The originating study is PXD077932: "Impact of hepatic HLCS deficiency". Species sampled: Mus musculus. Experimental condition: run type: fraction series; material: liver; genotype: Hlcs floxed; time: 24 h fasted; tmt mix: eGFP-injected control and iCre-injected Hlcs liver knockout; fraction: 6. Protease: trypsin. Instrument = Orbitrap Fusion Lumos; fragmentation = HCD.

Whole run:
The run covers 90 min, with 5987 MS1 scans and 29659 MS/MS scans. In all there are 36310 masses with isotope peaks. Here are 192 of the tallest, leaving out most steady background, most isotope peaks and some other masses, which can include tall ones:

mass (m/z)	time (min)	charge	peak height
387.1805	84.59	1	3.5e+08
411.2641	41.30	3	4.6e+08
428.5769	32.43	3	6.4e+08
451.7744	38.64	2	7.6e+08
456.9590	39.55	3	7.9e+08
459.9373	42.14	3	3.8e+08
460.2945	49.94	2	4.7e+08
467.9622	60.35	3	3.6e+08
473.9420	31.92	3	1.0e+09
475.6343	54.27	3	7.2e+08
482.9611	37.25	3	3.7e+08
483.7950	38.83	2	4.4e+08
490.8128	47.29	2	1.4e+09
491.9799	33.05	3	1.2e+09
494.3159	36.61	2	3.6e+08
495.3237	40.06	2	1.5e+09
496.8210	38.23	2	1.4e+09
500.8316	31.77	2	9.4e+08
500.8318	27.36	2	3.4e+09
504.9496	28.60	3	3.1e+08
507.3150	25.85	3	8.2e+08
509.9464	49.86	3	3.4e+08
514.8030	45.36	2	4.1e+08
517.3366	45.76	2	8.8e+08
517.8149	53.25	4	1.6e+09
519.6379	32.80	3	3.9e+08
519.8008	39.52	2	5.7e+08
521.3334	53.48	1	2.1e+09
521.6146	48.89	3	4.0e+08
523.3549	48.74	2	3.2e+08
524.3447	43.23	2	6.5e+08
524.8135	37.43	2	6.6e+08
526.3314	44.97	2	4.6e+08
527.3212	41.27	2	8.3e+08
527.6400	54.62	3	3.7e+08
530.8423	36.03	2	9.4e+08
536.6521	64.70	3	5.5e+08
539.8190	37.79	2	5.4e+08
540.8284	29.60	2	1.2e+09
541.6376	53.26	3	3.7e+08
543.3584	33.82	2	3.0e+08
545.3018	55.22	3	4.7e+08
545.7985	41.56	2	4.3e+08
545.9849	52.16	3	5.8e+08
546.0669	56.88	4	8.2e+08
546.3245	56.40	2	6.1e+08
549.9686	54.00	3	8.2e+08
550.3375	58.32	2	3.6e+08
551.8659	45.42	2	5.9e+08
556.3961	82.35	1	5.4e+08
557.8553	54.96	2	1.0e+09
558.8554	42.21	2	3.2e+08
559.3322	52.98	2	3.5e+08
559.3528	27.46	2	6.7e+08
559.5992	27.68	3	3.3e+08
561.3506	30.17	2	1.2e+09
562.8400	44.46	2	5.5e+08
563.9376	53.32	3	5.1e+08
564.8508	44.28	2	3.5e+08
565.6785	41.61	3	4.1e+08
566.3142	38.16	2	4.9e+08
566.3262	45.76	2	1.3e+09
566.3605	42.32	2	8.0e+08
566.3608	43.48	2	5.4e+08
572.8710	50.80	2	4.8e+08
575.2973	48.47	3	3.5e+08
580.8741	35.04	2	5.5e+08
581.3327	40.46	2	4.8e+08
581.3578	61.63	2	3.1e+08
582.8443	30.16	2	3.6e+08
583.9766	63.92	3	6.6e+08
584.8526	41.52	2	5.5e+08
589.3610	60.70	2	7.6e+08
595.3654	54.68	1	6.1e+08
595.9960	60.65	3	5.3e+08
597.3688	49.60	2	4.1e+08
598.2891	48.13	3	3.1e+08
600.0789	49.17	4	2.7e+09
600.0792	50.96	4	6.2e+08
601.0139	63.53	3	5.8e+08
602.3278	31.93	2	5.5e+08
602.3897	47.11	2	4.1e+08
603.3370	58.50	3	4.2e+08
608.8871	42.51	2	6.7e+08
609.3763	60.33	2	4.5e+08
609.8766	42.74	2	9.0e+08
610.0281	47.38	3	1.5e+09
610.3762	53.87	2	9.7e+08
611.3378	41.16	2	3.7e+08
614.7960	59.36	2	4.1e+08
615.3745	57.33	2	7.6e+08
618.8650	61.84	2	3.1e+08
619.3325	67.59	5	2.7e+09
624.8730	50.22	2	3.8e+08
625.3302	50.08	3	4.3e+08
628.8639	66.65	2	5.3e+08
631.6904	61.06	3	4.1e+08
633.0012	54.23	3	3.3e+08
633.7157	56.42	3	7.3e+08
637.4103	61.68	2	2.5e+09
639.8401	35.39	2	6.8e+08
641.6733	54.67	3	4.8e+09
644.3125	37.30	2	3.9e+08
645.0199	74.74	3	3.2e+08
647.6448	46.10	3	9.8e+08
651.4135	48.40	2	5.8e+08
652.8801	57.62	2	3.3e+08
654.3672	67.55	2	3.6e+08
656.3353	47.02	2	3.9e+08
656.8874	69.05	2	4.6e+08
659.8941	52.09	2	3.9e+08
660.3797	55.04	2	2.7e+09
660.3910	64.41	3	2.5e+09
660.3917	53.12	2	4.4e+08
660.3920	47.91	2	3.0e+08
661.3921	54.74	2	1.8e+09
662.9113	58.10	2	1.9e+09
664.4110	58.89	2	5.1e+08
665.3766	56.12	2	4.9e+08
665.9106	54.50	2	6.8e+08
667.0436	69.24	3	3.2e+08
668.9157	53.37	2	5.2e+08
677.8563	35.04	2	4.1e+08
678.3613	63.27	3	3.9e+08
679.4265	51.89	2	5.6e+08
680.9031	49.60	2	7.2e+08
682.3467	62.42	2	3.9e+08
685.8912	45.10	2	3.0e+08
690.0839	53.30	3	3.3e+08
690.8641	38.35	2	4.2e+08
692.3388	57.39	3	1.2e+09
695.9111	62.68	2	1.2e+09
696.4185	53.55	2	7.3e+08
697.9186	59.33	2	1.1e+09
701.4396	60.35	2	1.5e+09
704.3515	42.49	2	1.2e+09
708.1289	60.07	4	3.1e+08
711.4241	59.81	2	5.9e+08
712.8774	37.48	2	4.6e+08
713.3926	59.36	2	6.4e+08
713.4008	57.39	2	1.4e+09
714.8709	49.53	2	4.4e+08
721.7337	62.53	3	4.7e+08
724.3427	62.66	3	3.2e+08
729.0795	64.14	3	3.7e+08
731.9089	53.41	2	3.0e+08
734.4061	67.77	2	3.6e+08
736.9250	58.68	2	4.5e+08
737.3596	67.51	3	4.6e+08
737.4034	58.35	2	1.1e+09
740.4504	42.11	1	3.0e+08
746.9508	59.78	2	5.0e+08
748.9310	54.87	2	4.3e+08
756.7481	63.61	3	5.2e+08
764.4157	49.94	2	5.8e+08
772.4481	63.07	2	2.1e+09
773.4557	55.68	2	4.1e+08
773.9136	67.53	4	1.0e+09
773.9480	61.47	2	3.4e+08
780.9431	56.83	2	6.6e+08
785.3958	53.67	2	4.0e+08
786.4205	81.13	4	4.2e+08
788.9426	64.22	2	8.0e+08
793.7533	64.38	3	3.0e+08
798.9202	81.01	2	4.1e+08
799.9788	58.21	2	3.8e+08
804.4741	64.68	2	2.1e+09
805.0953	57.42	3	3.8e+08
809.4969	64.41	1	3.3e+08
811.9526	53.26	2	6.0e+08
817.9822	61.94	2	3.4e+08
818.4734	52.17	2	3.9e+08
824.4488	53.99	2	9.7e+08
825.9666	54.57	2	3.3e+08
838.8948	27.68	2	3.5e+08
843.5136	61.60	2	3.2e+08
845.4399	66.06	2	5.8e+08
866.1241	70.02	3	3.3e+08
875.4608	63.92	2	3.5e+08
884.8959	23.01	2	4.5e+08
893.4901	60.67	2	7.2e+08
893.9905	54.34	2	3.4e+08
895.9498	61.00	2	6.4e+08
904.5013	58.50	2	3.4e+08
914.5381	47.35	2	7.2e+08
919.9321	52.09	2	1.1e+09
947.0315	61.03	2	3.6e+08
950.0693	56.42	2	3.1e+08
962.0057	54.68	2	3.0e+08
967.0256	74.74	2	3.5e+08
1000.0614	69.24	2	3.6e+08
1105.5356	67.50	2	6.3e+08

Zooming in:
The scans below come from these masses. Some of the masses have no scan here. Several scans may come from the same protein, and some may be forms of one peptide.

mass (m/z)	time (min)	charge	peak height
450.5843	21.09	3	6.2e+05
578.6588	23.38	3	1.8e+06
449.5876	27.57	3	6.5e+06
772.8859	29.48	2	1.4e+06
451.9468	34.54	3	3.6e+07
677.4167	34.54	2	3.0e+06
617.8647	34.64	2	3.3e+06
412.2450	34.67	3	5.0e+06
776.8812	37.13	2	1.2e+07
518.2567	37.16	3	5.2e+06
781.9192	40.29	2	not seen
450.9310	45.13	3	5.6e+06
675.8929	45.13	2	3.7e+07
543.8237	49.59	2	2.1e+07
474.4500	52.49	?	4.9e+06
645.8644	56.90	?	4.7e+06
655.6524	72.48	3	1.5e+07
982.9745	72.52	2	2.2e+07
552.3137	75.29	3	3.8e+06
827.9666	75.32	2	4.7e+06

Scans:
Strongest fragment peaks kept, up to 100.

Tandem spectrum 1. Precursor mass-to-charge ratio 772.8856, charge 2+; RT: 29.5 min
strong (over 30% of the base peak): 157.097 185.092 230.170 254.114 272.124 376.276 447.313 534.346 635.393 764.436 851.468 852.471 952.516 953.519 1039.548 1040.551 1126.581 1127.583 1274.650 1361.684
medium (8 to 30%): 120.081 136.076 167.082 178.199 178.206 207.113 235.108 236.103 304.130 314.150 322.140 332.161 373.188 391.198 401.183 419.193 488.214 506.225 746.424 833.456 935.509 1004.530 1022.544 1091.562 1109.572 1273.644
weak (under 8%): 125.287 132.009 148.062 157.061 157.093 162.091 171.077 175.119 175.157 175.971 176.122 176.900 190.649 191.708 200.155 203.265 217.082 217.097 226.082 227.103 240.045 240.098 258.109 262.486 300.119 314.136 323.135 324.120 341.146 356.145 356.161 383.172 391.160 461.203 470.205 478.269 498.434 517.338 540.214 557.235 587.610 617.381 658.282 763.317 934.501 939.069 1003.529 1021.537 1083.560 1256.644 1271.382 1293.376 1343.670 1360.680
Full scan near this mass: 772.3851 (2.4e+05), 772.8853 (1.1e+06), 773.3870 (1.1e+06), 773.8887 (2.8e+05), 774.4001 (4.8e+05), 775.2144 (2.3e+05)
Ranking: {"SPSFSSTSETSAK[+229.1629]": "99%"}
Source protein: Trafficking protein particle complex subunit 12 (Trappc12, Q8K2L8)
Assignments:
120.081  imm(F)
157.097  a2
167.082  b2-18
185.092  b2
207.113  int. SF-28
217.082  int. SE
217.097  int. SF-18
230.170  tag ion
235.108  int. SF
254.114  b3-18
272.124  b3
304.130  int. SFS-18
314.150  int. PSF-18
322.140  int. SFS
332.161  int. PSF
376.276  y1
391.198  a4
401.183  b4-18
419.193  b4
447.313  y2
488.214  b5-18
506.225  b5
534.346  y3
617.381  y4-18
635.393  y4
746.424  y5-18
764.436  y5
833.456  y6-18
851.468  y6
934.501  y7-18
952.516  y7
953.519  y7 isotope
1021.537  y8-18
1039.548  y8
1126.581  y9
1273.644  y10
1360.680  y11

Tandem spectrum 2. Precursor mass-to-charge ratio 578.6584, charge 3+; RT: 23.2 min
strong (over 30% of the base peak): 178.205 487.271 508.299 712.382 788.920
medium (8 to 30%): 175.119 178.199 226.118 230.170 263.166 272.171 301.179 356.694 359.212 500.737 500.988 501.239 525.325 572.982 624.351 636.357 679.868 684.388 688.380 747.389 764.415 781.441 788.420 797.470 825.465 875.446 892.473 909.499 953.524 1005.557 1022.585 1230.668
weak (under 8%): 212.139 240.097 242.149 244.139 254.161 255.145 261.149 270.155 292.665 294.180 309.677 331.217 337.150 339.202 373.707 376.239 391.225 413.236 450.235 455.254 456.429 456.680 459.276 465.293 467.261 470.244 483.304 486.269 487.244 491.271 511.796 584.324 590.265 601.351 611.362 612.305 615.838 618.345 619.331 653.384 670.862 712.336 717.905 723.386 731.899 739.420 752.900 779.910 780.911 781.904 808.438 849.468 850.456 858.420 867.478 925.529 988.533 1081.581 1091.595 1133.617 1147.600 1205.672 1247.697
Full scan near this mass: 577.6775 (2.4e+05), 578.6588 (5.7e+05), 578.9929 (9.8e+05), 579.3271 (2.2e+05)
Ranking: {"[+229.1629]-EQPQLQQQPRPR": "99%"}
Source protein: Hydroxysteroid dehydrogenase-like protein 2 (Hsdl2, Q2TPA8)
Assignments:
175.119  y1
226.118  int. QP
230.170  tag ion
242.149  int. QL
254.161  y2-18
255.145  y2-17
263.166  y4^2
272.171  y2
331.217  a1
339.202  int. PQL
359.212  b1
391.225  y6^2
455.254  y7^2
459.276  a2
467.261  int. QPQL
470.244  b2-17
487.271  b2
508.299  y4-17
511.796  y8^2
525.325  y4
572.982  precursor-17^3
584.324  b3
615.838  y10-17^2
624.351  y10^2
636.357  y5-17
653.384  y5
679.868  y11-17^2
684.388  a4
688.380  y11^2
712.382  b4
723.386  b10-17^2
731.899  b10^2
764.415  y6-17
781.441  y6
797.470  a5
808.438  b5-17
825.465  b5
867.478  precursor^2
892.473  y7-17
909.499  y7
925.529  a6
953.524  b6
1005.557  y8-17
1022.585  y8
1081.581  b7
1133.617  y9-17
1230.668  y10-17
1247.697  y10

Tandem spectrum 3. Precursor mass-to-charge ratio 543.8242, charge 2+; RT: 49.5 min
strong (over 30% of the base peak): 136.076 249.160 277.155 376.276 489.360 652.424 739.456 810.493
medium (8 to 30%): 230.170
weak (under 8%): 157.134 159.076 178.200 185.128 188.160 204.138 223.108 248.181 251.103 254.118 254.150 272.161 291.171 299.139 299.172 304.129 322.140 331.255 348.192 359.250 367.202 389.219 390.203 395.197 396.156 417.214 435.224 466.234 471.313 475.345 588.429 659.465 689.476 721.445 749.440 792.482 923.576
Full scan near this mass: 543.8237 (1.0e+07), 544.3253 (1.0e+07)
Ranking: {"YLASYLK[+229.1629]": "99%"}
Source protein: Retinol dehydrogenase 16 (Rdh16, O54909)
Assignments:
136.076  imm(Y)
157.134  int. LA-28
159.076  int. AS
185.128  int. LA
223.108  int. SY-28
230.170  tag ion
249.160  a2
251.103  int. SY
254.150  int. LAS-18
272.161  int. LAS
277.155  b2
304.129  int. ASY-18
322.140  int. ASY
348.192  b3
359.250  y1-17
376.276  y1
417.214  b4-18
435.224  b4
489.360  y2
652.424  y3
721.445  y4-18
739.456  y4
792.482  y5-18
810.493  y5
923.576  y6

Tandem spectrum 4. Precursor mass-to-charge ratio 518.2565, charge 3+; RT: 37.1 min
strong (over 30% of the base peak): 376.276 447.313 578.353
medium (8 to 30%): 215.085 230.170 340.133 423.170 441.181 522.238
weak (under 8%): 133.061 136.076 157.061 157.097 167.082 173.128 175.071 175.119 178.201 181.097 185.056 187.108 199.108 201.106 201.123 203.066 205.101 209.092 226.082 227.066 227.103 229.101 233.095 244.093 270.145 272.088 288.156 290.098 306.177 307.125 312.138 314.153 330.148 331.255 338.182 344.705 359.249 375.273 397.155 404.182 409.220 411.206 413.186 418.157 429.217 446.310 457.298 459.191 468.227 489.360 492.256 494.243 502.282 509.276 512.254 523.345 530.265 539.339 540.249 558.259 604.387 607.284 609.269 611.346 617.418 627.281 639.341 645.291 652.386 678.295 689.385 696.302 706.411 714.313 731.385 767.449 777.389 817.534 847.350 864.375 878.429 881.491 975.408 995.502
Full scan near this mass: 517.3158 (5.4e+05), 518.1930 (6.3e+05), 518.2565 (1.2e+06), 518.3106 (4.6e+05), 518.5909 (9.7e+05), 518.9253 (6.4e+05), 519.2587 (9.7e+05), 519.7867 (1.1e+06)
Ranking: {"EPMTVSSDQMAK[+229.1629]": "99%"}
Source protein: Carbonic anhydrase 3 (Ca3, P16015)
Assignments:
157.061  int. SS-18
173.128  int. TV-28
175.071  int. SS
185.056  int. SD-18
187.108  int. VS
199.108  a2
201.106  int. PM-28
201.123  int. TV
203.066  int. SD
205.101  int. MT-28
209.092  b2-18
215.085  int. MT-18
227.103  b2
229.101  int. PM
230.170  tag ion
233.095  int. MT
244.093  int. DQ
270.145  int. TVS-18
272.088  int. SSD-18
288.156  int. TVS
290.098  int. SSD
330.148  a3
340.133  b3-18
359.249  y1-17
376.276  y1
418.157  int. SSDQ
429.217  int. PMTV
441.181  b4-18
447.313  y2
459.191  b4
512.254  precursor-18^3
530.265  a5
540.249  b5-18
558.259  b5
578.353  y3
627.281  b6-18
645.291  b6
689.385  y4-17
706.411  y4
714.313  b7-18
847.350  b8
975.408  b9
995.502  y7

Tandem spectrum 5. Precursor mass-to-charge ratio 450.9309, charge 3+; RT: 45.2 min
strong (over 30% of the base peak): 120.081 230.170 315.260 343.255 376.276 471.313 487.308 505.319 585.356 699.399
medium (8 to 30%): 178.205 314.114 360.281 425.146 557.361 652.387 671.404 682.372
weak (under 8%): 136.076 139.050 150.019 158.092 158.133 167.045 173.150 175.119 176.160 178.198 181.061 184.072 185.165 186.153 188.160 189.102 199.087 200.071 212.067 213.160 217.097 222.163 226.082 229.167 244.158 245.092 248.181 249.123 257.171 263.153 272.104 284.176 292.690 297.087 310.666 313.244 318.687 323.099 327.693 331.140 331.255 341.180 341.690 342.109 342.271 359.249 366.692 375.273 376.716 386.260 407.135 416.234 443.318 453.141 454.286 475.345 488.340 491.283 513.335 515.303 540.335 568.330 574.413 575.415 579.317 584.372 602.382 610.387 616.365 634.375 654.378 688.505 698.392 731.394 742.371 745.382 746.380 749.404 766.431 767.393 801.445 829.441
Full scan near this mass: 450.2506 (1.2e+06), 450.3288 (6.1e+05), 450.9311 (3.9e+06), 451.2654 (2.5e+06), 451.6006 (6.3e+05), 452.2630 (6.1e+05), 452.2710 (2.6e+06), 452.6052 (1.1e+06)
Ranking: {"[+229.1629]-IQNNFEK[+229.1629]": "99%"}
Source protein: Glycogen debranching enzyme (Agl, F8VPN4)
Assignments:
120.081  imm(F)
230.170  tag ion
244.158  y2-18^2
315.260  a1
343.255  b1
359.249  y1-17
376.276  y1
443.318  a2
454.286  b2-17
471.313  b2
487.308  y2-18
505.319  y2
557.361  a3
568.330  b3-17
585.356  b3
634.375  y3-18
652.387  y3
671.404  a4
682.372  b4-17
699.399  b4
749.404  y4-17
766.431  y4
829.441  b5-17

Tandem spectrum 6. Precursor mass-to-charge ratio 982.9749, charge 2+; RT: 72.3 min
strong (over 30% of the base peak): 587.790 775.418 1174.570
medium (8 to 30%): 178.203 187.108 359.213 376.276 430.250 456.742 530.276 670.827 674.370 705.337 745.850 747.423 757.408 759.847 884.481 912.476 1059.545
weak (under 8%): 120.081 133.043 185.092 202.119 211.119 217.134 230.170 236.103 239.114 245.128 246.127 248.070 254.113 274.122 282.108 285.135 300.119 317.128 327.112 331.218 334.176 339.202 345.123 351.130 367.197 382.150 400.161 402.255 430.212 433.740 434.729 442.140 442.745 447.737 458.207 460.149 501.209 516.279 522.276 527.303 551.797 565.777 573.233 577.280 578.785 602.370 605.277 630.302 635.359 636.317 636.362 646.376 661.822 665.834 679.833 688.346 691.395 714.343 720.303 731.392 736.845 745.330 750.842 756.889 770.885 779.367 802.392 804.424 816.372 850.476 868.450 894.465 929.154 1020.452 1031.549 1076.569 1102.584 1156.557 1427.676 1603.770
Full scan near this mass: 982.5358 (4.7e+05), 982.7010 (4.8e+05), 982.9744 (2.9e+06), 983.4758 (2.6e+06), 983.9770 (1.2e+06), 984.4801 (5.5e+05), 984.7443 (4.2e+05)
Ranking: {"[+229.1629]-EAPFTHFDPSC[+57.0215]LFPA": "99%"}
Source protein: Carbonic anhydrase 3 (Ca3, P16015)
Assignments:
120.081  imm(F)
133.043  imm(C(cam))
185.092  int. PS
187.108  y2
211.119  int. TH-28
217.134  int. PF-28
230.170  tag ion
239.114  int. TH
245.128  int. PF
246.127  int. C[+57.0215]L-28
248.070  int. SC[+57.0215]
274.122  int. C[+57.0215]L
282.108  int. DPS-18
285.135  int. HF
300.119  int. DPS
327.112  int. PSC[+57.0215]-18
331.218  a1
334.176  y3
345.123  int. PSC[+57.0215]
359.213  b1
400.161  int. HFD
402.255  a2
430.250  b2
458.207  int. PSC[+57.0215]L
460.149  int. DPSC[+57.0215]
501.209  int. THFD
527.303  b3
530.276  b7^2
578.785  b8-18^2
587.790  b8^2
605.277  int. PSC[+57.0215]LF
630.302  int. PFTHF
636.317  b9^2
646.376  a4
670.827  b10-18^2
674.370  b4
679.833  b10^2
745.330  int. PFTHFD
747.423  a5
750.842  b11-18^2
757.408  b5-18
759.847  b11^2
775.418  b5
884.481  a6
894.465  b6-18
912.476  b6
1031.549  a7
1059.545  b7
1156.557  b8-18
1174.570  b8

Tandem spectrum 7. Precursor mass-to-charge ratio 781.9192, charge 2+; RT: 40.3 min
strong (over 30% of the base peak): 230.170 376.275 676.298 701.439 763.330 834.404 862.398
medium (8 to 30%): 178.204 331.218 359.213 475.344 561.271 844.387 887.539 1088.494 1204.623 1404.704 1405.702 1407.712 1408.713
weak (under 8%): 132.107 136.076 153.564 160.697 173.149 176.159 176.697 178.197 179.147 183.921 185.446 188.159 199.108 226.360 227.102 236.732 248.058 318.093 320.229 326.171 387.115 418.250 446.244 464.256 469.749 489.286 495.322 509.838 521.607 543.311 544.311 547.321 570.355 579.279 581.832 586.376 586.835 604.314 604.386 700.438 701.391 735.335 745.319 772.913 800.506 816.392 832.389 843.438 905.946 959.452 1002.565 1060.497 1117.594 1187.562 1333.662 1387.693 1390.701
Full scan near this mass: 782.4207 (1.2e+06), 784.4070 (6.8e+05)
Ranking: {"[+229.1629]-ESN[+0.9840]DSVPEVK[+229.1629]": "99%"}
Source protein: Hydroxysteroid dehydrogenase-like protein 2 (Hsdl2, Q2TPA8)
Assignments:
199.108  int. PE-28
227.102  int. PE
230.170  tag ion
318.093  int. SN[+0.9840]D
326.171  int. VPE
331.218  a1
359.213  b1
376.275  y1
418.250  a2
446.244  b2
475.344  y2
561.271  b3
586.376  y3-18
604.386  y3
676.298  b4
701.439  y4
735.335  a5
745.319  b5-18
763.330  b5
772.913  precursor-18^2
800.506  y5
834.404  a6
844.387  b6-18
862.398  b6
887.539  y6
959.452  b7
1002.565  y7
1060.497  a8
1088.494  b8
1117.594  y8
1187.562  b9
1204.623  y9

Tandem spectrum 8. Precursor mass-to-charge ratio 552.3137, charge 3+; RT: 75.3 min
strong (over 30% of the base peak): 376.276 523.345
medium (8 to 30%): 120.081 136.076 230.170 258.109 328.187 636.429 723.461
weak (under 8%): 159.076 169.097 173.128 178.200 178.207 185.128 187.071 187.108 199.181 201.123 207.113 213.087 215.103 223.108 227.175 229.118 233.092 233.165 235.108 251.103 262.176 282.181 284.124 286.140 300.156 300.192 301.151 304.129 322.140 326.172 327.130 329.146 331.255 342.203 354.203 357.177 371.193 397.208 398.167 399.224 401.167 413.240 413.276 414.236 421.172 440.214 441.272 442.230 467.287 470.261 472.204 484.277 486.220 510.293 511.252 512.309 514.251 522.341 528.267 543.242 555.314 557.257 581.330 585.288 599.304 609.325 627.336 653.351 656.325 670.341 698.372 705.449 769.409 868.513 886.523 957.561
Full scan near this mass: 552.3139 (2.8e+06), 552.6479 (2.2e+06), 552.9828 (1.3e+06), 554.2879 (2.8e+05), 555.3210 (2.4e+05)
Ranking: {"VDIIADAAYSIFK[+229.1629]": "99%"}
Source protein: Hydroxysteroid dehydrogenase-like protein 2 (Hsdl2, Q2TPA8)
Assignments:
120.081  imm(F)
136.076  imm(Y)
159.076  int. AD-28
173.128  int. SI-28
185.128  int. IA
187.071  int. AD
187.108  a2
199.181  int. II-28
201.123  int. SI
207.113  int. AY-28
215.103  b2
223.108  int. YS-28
227.175  int. II
229.118  int. DI
230.170  tag ion
233.092  int. YS-18
235.108  int. AY
251.103  int. YS
258.109  int. ADA
262.176  y2^2
300.156  int. IAD
300.192  a3
304.129  int. AYS-18
322.140  int. AYS
328.187  b3
329.146  int. ADAA
342.203  int. DII
371.193  int. IADA
376.276  y1
413.240  int. DIIA
413.276  a4
421.172  int. DAAY
441.272  b4
511.252  int. YSIF
512.309  b5
523.345  y2
609.325  b6-18
627.336  b6
636.429  y3
698.372  b7
705.449  y4-18
723.461  y4
769.409  b8
868.513  y5-18
886.523  y5
957.561  y6

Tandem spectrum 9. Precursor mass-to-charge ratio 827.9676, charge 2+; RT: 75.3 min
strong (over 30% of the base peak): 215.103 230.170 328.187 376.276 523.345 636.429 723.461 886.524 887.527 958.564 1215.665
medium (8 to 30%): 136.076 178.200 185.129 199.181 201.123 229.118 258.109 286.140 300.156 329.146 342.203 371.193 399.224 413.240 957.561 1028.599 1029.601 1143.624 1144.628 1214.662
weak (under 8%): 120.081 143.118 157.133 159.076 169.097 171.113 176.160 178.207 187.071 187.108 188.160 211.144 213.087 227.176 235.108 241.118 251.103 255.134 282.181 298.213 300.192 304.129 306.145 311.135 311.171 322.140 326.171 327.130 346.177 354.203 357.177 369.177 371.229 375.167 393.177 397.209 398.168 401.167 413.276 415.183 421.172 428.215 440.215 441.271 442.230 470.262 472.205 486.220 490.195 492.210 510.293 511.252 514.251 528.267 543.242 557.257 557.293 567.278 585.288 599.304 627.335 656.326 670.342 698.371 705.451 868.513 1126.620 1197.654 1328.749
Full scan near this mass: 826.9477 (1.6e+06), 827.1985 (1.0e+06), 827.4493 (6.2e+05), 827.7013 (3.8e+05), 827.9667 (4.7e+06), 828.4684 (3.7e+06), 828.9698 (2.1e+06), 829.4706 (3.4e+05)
The same neutral mass as scan 8, at another charge and at about the same time. The peaks in common include scan 8's b6, b7, y1, y2, y3, y4, y5 and y6.
Ranking: {"VDIIADAAYSIFK[+229.1629]": "99%"}
Source protein: Hydroxysteroid dehydrogenase-like protein 2 (Hsdl2, Q2TPA8)
Assignments:
120.081  imm(F)
136.076  imm(Y)
157.133  int. IA-28
159.076  int. AD-28
185.129  int. IA
187.071  int. AD
187.108  a2
199.181  int. II-28
201.123  int. SI
215.103  b2
227.176  int. II
229.118  int. DI
230.170  tag ion
235.108  int. AY
251.103  int. YS
258.109  int. ADA
298.213  int. IIA
300.156  int. IAD
300.192  a3
304.129  int. AYS-18
306.145  int. AAY
322.140  int. AYS
328.187  b3
329.146  int. ADAA
342.203  int. DII
371.193  int. IADA
376.276  y1
393.177  int. AAYS
413.240  int. DIIA
413.276  a4
421.172  int. DAAY
441.271  b4
511.252  int. YSIF
523.345  y2
627.335  b6
636.429  y3
698.371  b7
705.451  y4-18
723.461  y4
868.513  y5-18
886.524  y5
887.527  y5 isotope
957.561  y6
1028.599  y7
1143.624  y8
1214.662  y9

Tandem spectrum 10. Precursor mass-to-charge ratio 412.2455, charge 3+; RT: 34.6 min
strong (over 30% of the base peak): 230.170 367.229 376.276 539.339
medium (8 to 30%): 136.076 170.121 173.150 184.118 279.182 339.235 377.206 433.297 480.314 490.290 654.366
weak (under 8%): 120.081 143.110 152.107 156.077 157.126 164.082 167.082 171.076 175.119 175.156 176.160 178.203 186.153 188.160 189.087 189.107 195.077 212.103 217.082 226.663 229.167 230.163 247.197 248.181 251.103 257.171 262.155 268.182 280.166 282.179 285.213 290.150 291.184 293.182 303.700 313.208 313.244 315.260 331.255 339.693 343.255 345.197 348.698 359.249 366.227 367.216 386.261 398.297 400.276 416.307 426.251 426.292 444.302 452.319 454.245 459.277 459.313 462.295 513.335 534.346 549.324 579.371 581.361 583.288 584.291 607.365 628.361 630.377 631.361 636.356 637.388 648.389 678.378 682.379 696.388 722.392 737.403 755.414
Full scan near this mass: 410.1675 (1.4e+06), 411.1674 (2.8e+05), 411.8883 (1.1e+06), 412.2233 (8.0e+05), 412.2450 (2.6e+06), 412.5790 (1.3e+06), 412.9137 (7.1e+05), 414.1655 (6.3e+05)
Ranking: {"[+229.1629]-M[+15.9949]LPNTGK[+229.1629]": "99%"}
Source protein: Hydroxysteroid dehydrogenase-like protein 2 (Hsdl2, Q2TPA8)
Assignments:
230.170  tag ion
359.249  y1-17
376.276  y1
377.206  b1
426.292  b2-64
433.297  y2
462.295  a2
490.290  b2
534.346  y3
630.377  y4-18
631.361  y4-17
637.388  b4-64
648.389  y4

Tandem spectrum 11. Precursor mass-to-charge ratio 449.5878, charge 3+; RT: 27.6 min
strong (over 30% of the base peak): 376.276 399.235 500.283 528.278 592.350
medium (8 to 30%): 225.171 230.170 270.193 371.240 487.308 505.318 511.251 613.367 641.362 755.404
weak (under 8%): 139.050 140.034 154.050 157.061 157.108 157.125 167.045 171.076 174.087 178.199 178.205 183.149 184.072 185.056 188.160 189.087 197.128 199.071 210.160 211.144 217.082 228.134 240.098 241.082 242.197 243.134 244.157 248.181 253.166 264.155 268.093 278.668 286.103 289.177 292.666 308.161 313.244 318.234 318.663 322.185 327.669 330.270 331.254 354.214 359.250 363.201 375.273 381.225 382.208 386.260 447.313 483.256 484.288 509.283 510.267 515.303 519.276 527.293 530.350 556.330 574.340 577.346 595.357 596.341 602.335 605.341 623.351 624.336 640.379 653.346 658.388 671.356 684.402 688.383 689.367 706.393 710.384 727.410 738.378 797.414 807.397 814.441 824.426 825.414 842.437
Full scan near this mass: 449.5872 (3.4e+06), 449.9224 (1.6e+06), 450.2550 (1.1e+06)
Ranking: {"RLEELNSEK[+229.1629]": "99%"}
Source protein: Glycogen debranching enzyme (Agl, F8VPN4)
Assignments:
189.087  int. SE-28
199.071  int. SE-18
217.082  int. SE
228.134  int. LN
230.170  tag ion
242.197  a2
243.134  int. LE
244.157  y2-18^2
253.166  y2^2
270.193  b2
359.250  y1-17
371.240  a3
376.276  y1
381.225  b3-18
382.208  b3-17
399.235  b3
487.308  y2-18
500.283  a4
505.318  y2
510.267  b4-18
511.251  b4-17
528.278  b4
574.340  y3-18
592.350  y3
613.367  a5
623.351  b5-18
624.336  b5-17
641.362  b5
688.383  y4-18
689.367  y4-17
706.393  y4
727.410  a6
738.378  b6-17
755.404  b6
814.441  a7
824.426  b7-18
825.414  b7-17
842.437  b7

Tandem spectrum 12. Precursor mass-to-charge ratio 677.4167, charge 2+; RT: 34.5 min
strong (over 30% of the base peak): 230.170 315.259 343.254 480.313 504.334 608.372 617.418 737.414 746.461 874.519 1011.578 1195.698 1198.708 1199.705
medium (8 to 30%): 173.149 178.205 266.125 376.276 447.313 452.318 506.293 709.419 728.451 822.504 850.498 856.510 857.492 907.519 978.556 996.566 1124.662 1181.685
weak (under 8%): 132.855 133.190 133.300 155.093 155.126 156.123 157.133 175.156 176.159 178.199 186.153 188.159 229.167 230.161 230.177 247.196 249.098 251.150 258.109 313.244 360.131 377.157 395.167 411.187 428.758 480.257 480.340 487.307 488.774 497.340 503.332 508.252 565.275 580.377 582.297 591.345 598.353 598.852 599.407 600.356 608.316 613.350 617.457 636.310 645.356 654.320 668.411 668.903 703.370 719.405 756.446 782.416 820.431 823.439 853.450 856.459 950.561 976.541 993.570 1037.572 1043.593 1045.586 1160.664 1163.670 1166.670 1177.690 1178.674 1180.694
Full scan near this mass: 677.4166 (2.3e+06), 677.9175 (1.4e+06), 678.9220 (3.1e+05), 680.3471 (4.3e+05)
Ranking: {"[+229.1629]-LHQELGAK[+229.1629]": "99%"}
Source protein: Glycogen debranching enzyme (Agl, F8VPN4)
Assignments:
230.170  tag ion
258.109  int. QE
266.125  int. HQ
315.259  a1
343.254  b1
376.276  y1
377.157  int. HQE-18
395.167  int. HQE
428.758  y6-18^2
447.313  y2
452.318  a2
480.313  b2
487.307  y3-17
504.334  y3
506.293  y7^2
508.252  int. HQEL
580.377  a3
591.345  b3-17
599.407  y4-18
608.372  b3
617.418  y4
668.411  precursor-18^2
668.903  precursor-17^2
709.419  a4
719.405  b4-18
728.451  y5-18
737.414  b4
746.461  y5
822.504  a5
850.498  b5
856.510  y6-18
857.492  y6-17
874.519  y6
907.519  b6
950.561  a7
978.556  b7
993.570  y7-18
1011.578  y7

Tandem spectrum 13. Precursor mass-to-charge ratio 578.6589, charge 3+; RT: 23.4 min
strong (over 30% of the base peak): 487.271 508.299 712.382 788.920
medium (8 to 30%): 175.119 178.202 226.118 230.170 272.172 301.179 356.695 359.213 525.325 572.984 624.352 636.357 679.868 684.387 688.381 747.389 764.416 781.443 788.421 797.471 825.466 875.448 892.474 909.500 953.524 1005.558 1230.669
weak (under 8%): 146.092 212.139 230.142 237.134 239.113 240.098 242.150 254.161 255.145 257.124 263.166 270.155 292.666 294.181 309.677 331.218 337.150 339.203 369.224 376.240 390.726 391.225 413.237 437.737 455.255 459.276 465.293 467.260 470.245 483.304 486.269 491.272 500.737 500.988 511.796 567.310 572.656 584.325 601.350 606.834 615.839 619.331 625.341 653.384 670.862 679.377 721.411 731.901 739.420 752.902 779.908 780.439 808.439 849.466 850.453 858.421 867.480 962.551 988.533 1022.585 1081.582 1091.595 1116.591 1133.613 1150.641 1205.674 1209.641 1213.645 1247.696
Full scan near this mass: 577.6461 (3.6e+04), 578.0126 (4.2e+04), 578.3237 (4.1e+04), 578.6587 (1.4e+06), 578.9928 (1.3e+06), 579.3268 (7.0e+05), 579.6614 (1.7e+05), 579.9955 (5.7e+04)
Same precursor as scan 2 and at about the same time. The peaks in common include that scan's y6^2, y7, y7^2, y8, y8^2, y10, y10^2 and y11^2.
Ranking: {"[+229.1629]-EQPQLQQQPRPR": "99%"}
Source protein: Hydroxysteroid dehydrogenase-like protein 2 (Hsdl2, Q2TPA8)
Assignments:
175.119  y1
226.118  int. QP
230.170  tag ion
242.150  int. QL
254.161  y2-18
255.145  y2-17
257.124  int. QQ
263.166  y4^2
272.172  y2
331.218  a1
339.203  int. PQL
359.213  b1
391.225  y6^2
455.255  y7^2
459.276  a2
467.260  int. QPQL
470.245  b2-17
487.271  b2
508.299  y4-17
511.796  y8^2
525.325  y4
567.310  y9-17^2
572.656  precursor-18^3
572.984  precursor-17^3
584.325  b3
615.839  y10-17^2
624.352  y10^2
636.357  y5-17
653.384  y5
679.868  y11-17^2
684.387  a4
688.381  y11^2
712.382  b4
731.901  b10^2
764.416  y6-17
781.443  y6
797.471  a5
808.439  b5-17
825.466  b5
867.480  precursor^2
892.474  y7-17
909.500  y7
953.524  b6
1005.558  y8-17
1022.585  y8
1081.582  b7
1133.613  y9-17
1150.641  y9
1209.641  b8
1230.669  y10-17
1247.696  y10

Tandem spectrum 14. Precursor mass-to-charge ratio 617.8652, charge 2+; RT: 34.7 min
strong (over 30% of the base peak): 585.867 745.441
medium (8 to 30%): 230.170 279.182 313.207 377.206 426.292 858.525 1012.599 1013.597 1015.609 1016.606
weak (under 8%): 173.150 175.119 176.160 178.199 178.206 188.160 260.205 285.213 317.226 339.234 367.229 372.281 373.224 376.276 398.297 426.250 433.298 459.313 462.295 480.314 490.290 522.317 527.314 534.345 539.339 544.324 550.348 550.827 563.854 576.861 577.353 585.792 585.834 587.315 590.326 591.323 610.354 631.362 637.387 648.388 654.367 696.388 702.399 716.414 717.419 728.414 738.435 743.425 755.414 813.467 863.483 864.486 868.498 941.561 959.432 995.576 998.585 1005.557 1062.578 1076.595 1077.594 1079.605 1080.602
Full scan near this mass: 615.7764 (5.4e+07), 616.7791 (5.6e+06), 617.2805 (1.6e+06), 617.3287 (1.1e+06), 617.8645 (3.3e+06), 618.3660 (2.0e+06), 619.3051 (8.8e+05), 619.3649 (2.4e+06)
The same neutral mass as scan 10, at another charge and at about the same time. The peaks in common include that scan's b1, b2, y1, y2, y3 and y4.
Ranking: {"[+229.1629]-M[+15.9949]LPNTGK[+229.1629]": "99%"}
Source protein: Hydroxysteroid dehydrogenase-like protein 2 (Hsdl2, Q2TPA8)
Assignments:
230.170  tag ion
373.224  y5^2
376.276  y1
377.206  b1
426.292  b2-64
433.298  y2
462.295  a2
490.290  b2
534.345  y3
585.867  precursor-64^2
631.362  y4-17
637.387  b4-64
648.388  y4
728.414  y5-17
738.435  b5-64
745.441  y5
858.525  y6

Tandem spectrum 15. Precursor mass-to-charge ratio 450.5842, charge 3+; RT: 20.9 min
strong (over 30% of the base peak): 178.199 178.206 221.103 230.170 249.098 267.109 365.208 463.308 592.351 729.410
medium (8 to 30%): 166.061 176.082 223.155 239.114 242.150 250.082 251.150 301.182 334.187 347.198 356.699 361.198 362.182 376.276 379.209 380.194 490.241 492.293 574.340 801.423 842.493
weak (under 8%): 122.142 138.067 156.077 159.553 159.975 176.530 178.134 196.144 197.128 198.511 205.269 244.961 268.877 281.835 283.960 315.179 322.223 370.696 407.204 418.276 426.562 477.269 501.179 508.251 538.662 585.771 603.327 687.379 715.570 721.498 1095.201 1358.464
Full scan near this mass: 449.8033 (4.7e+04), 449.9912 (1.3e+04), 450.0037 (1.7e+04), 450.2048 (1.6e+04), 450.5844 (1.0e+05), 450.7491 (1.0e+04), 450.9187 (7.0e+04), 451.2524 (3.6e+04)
Ranking: {"EHIQLHESK[+229.1629]": "99%"}
Source protein: Glycogen debranching enzyme (Agl, F8VPN4)
Assignments:
223.155  y2-18^2
230.170  tag ion
239.114  a2
242.150  int. IQ
249.098  b2-18
251.150  int. HI
267.109  b2
356.699  y4-17^2
362.182  b3-18
365.208  y4^2
370.696  b6-18^2
376.276  y1
379.209  int. HIQ
380.194  b3
463.308  y2
477.269  y6-17^2
490.241  b4-18
492.293  int. HIQL
508.251  b4
574.340  y3-18
592.351  y3
603.327  b5-18
729.410  y4
842.493  y5

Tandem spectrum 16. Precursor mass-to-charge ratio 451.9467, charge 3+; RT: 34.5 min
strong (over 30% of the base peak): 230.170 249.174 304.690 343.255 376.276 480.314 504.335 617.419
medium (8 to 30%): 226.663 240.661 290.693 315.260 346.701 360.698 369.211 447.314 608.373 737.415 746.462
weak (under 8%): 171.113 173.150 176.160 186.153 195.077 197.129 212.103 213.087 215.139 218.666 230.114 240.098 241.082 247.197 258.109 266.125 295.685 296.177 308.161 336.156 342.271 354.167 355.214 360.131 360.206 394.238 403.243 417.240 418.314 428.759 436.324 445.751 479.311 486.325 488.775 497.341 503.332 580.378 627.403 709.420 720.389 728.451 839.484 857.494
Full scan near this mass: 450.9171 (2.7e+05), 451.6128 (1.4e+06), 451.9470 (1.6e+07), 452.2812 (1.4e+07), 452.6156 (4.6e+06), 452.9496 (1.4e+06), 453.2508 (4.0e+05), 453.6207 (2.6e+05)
Same neutral mass as scan 12, in a different charge state and at about the same time. The peaks in common include scan 12's b2, b3, b4, y1, y2, y3, y4 and y5.
Ranking: {"[+229.1629]-LHQELGAK[+229.1629]": "99%"}
Source protein: Glycogen debranching enzyme (Agl, F8VPN4)
Assignments:
171.113  int. LG
230.114  int. QE-28
230.170  tag ion
240.098  int. QE-18
240.661  b2^2
258.109  int. QE
266.125  int. HQ
295.685  b3-18^2
296.177  b3-17^2
304.690  b3^2
315.260  a1
343.255  b1
360.206  b4-18^2
360.698  b4-17^2
369.211  b4^2
376.276  y1
417.240  b5-17^2
428.759  y6-18^2
445.751  b6-17^2
447.314  y2
480.314  b2
486.325  y3-18
504.335  y3
580.378  a3
608.373  b3
617.419  y4
709.420  a4
720.389  b4-17
728.451  y5-18
737.415  b4
746.462  y5
857.494  y6-17

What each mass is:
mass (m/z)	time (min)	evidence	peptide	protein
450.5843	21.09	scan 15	EHIQLHESK[+229.1629]	Agl
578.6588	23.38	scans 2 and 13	[+229.1629]-EQPQLQQQPRPR	Hsdl2
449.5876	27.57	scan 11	RLEELNSEK[+229.1629]	Agl
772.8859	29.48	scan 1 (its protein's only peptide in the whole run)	SPSFSSTSETSAK[+229.1629]	Trappc12 (rests on one peptide)
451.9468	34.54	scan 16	[+229.1629]-LHQELGAK[+229.1629]	Agl
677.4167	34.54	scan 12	[+229.1629]-LHQELGAK[+229.1629]	Agl
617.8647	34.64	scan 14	[+229.1629]-M[+15.9949]LPNTGK[+229.1629]	Hsdl2
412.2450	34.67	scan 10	[+229.1629]-M[+15.9949]LPNTGK[+229.1629]	Hsdl2
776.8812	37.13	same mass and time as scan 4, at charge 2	EPMTVSSDQMAK[+229.1629]	Ca3
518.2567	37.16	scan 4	EPMTVSSDQMAK[+229.1629]	Ca3
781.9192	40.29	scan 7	[+229.1629]-ESN[+0.9840]DSVPEVK[+229.1629]	Hsdl2
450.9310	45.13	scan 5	[+229.1629]-IQNNFEK[+229.1629]	Agl
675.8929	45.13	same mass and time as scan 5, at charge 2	[+229.1629]-IQNNFEK[+229.1629]	Agl
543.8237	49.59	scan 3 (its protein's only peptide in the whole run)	YLASYLK[+229.1629]	Rdh16 (rests on one peptide)
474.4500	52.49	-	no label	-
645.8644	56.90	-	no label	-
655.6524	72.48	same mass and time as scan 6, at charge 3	[+229.1629]-EAPFTHFDPSC[+57.0215]LFPA	Ca3
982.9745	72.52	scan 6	[+229.1629]-EAPFTHFDPSC[+57.0215]LFPA	Ca3
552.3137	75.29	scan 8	VDIIADAAYSIFK[+229.1629]	Hsdl2
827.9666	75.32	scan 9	VDIIADAAYSIFK[+229.1629]	Hsdl2

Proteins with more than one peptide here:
- Scans 2, 7, 8, 9, 10, 13 and 14: 4 peptides of Hydroxysteroid dehydrogenase-like protein 2 (Hsdl2, Q2TPA8). These scans cover residues 1-7, 221-233, 286-295 and 351-362 of its 490 residues.
- Scans 4 and 6: 2 peptides of Carbonic anhydrase 3 (Ca3, P16015). These scans cover residues 172-186 and 213-224 of its 260 residues.
- Scans 5, 11, 12, 15 and 16: 4 peptides of Glycogen debranching enzyme (Agl, F8VPN4). These scans cover residues 377-385, 708-715, 808-816 and 1331-1337 of its 1532 residues.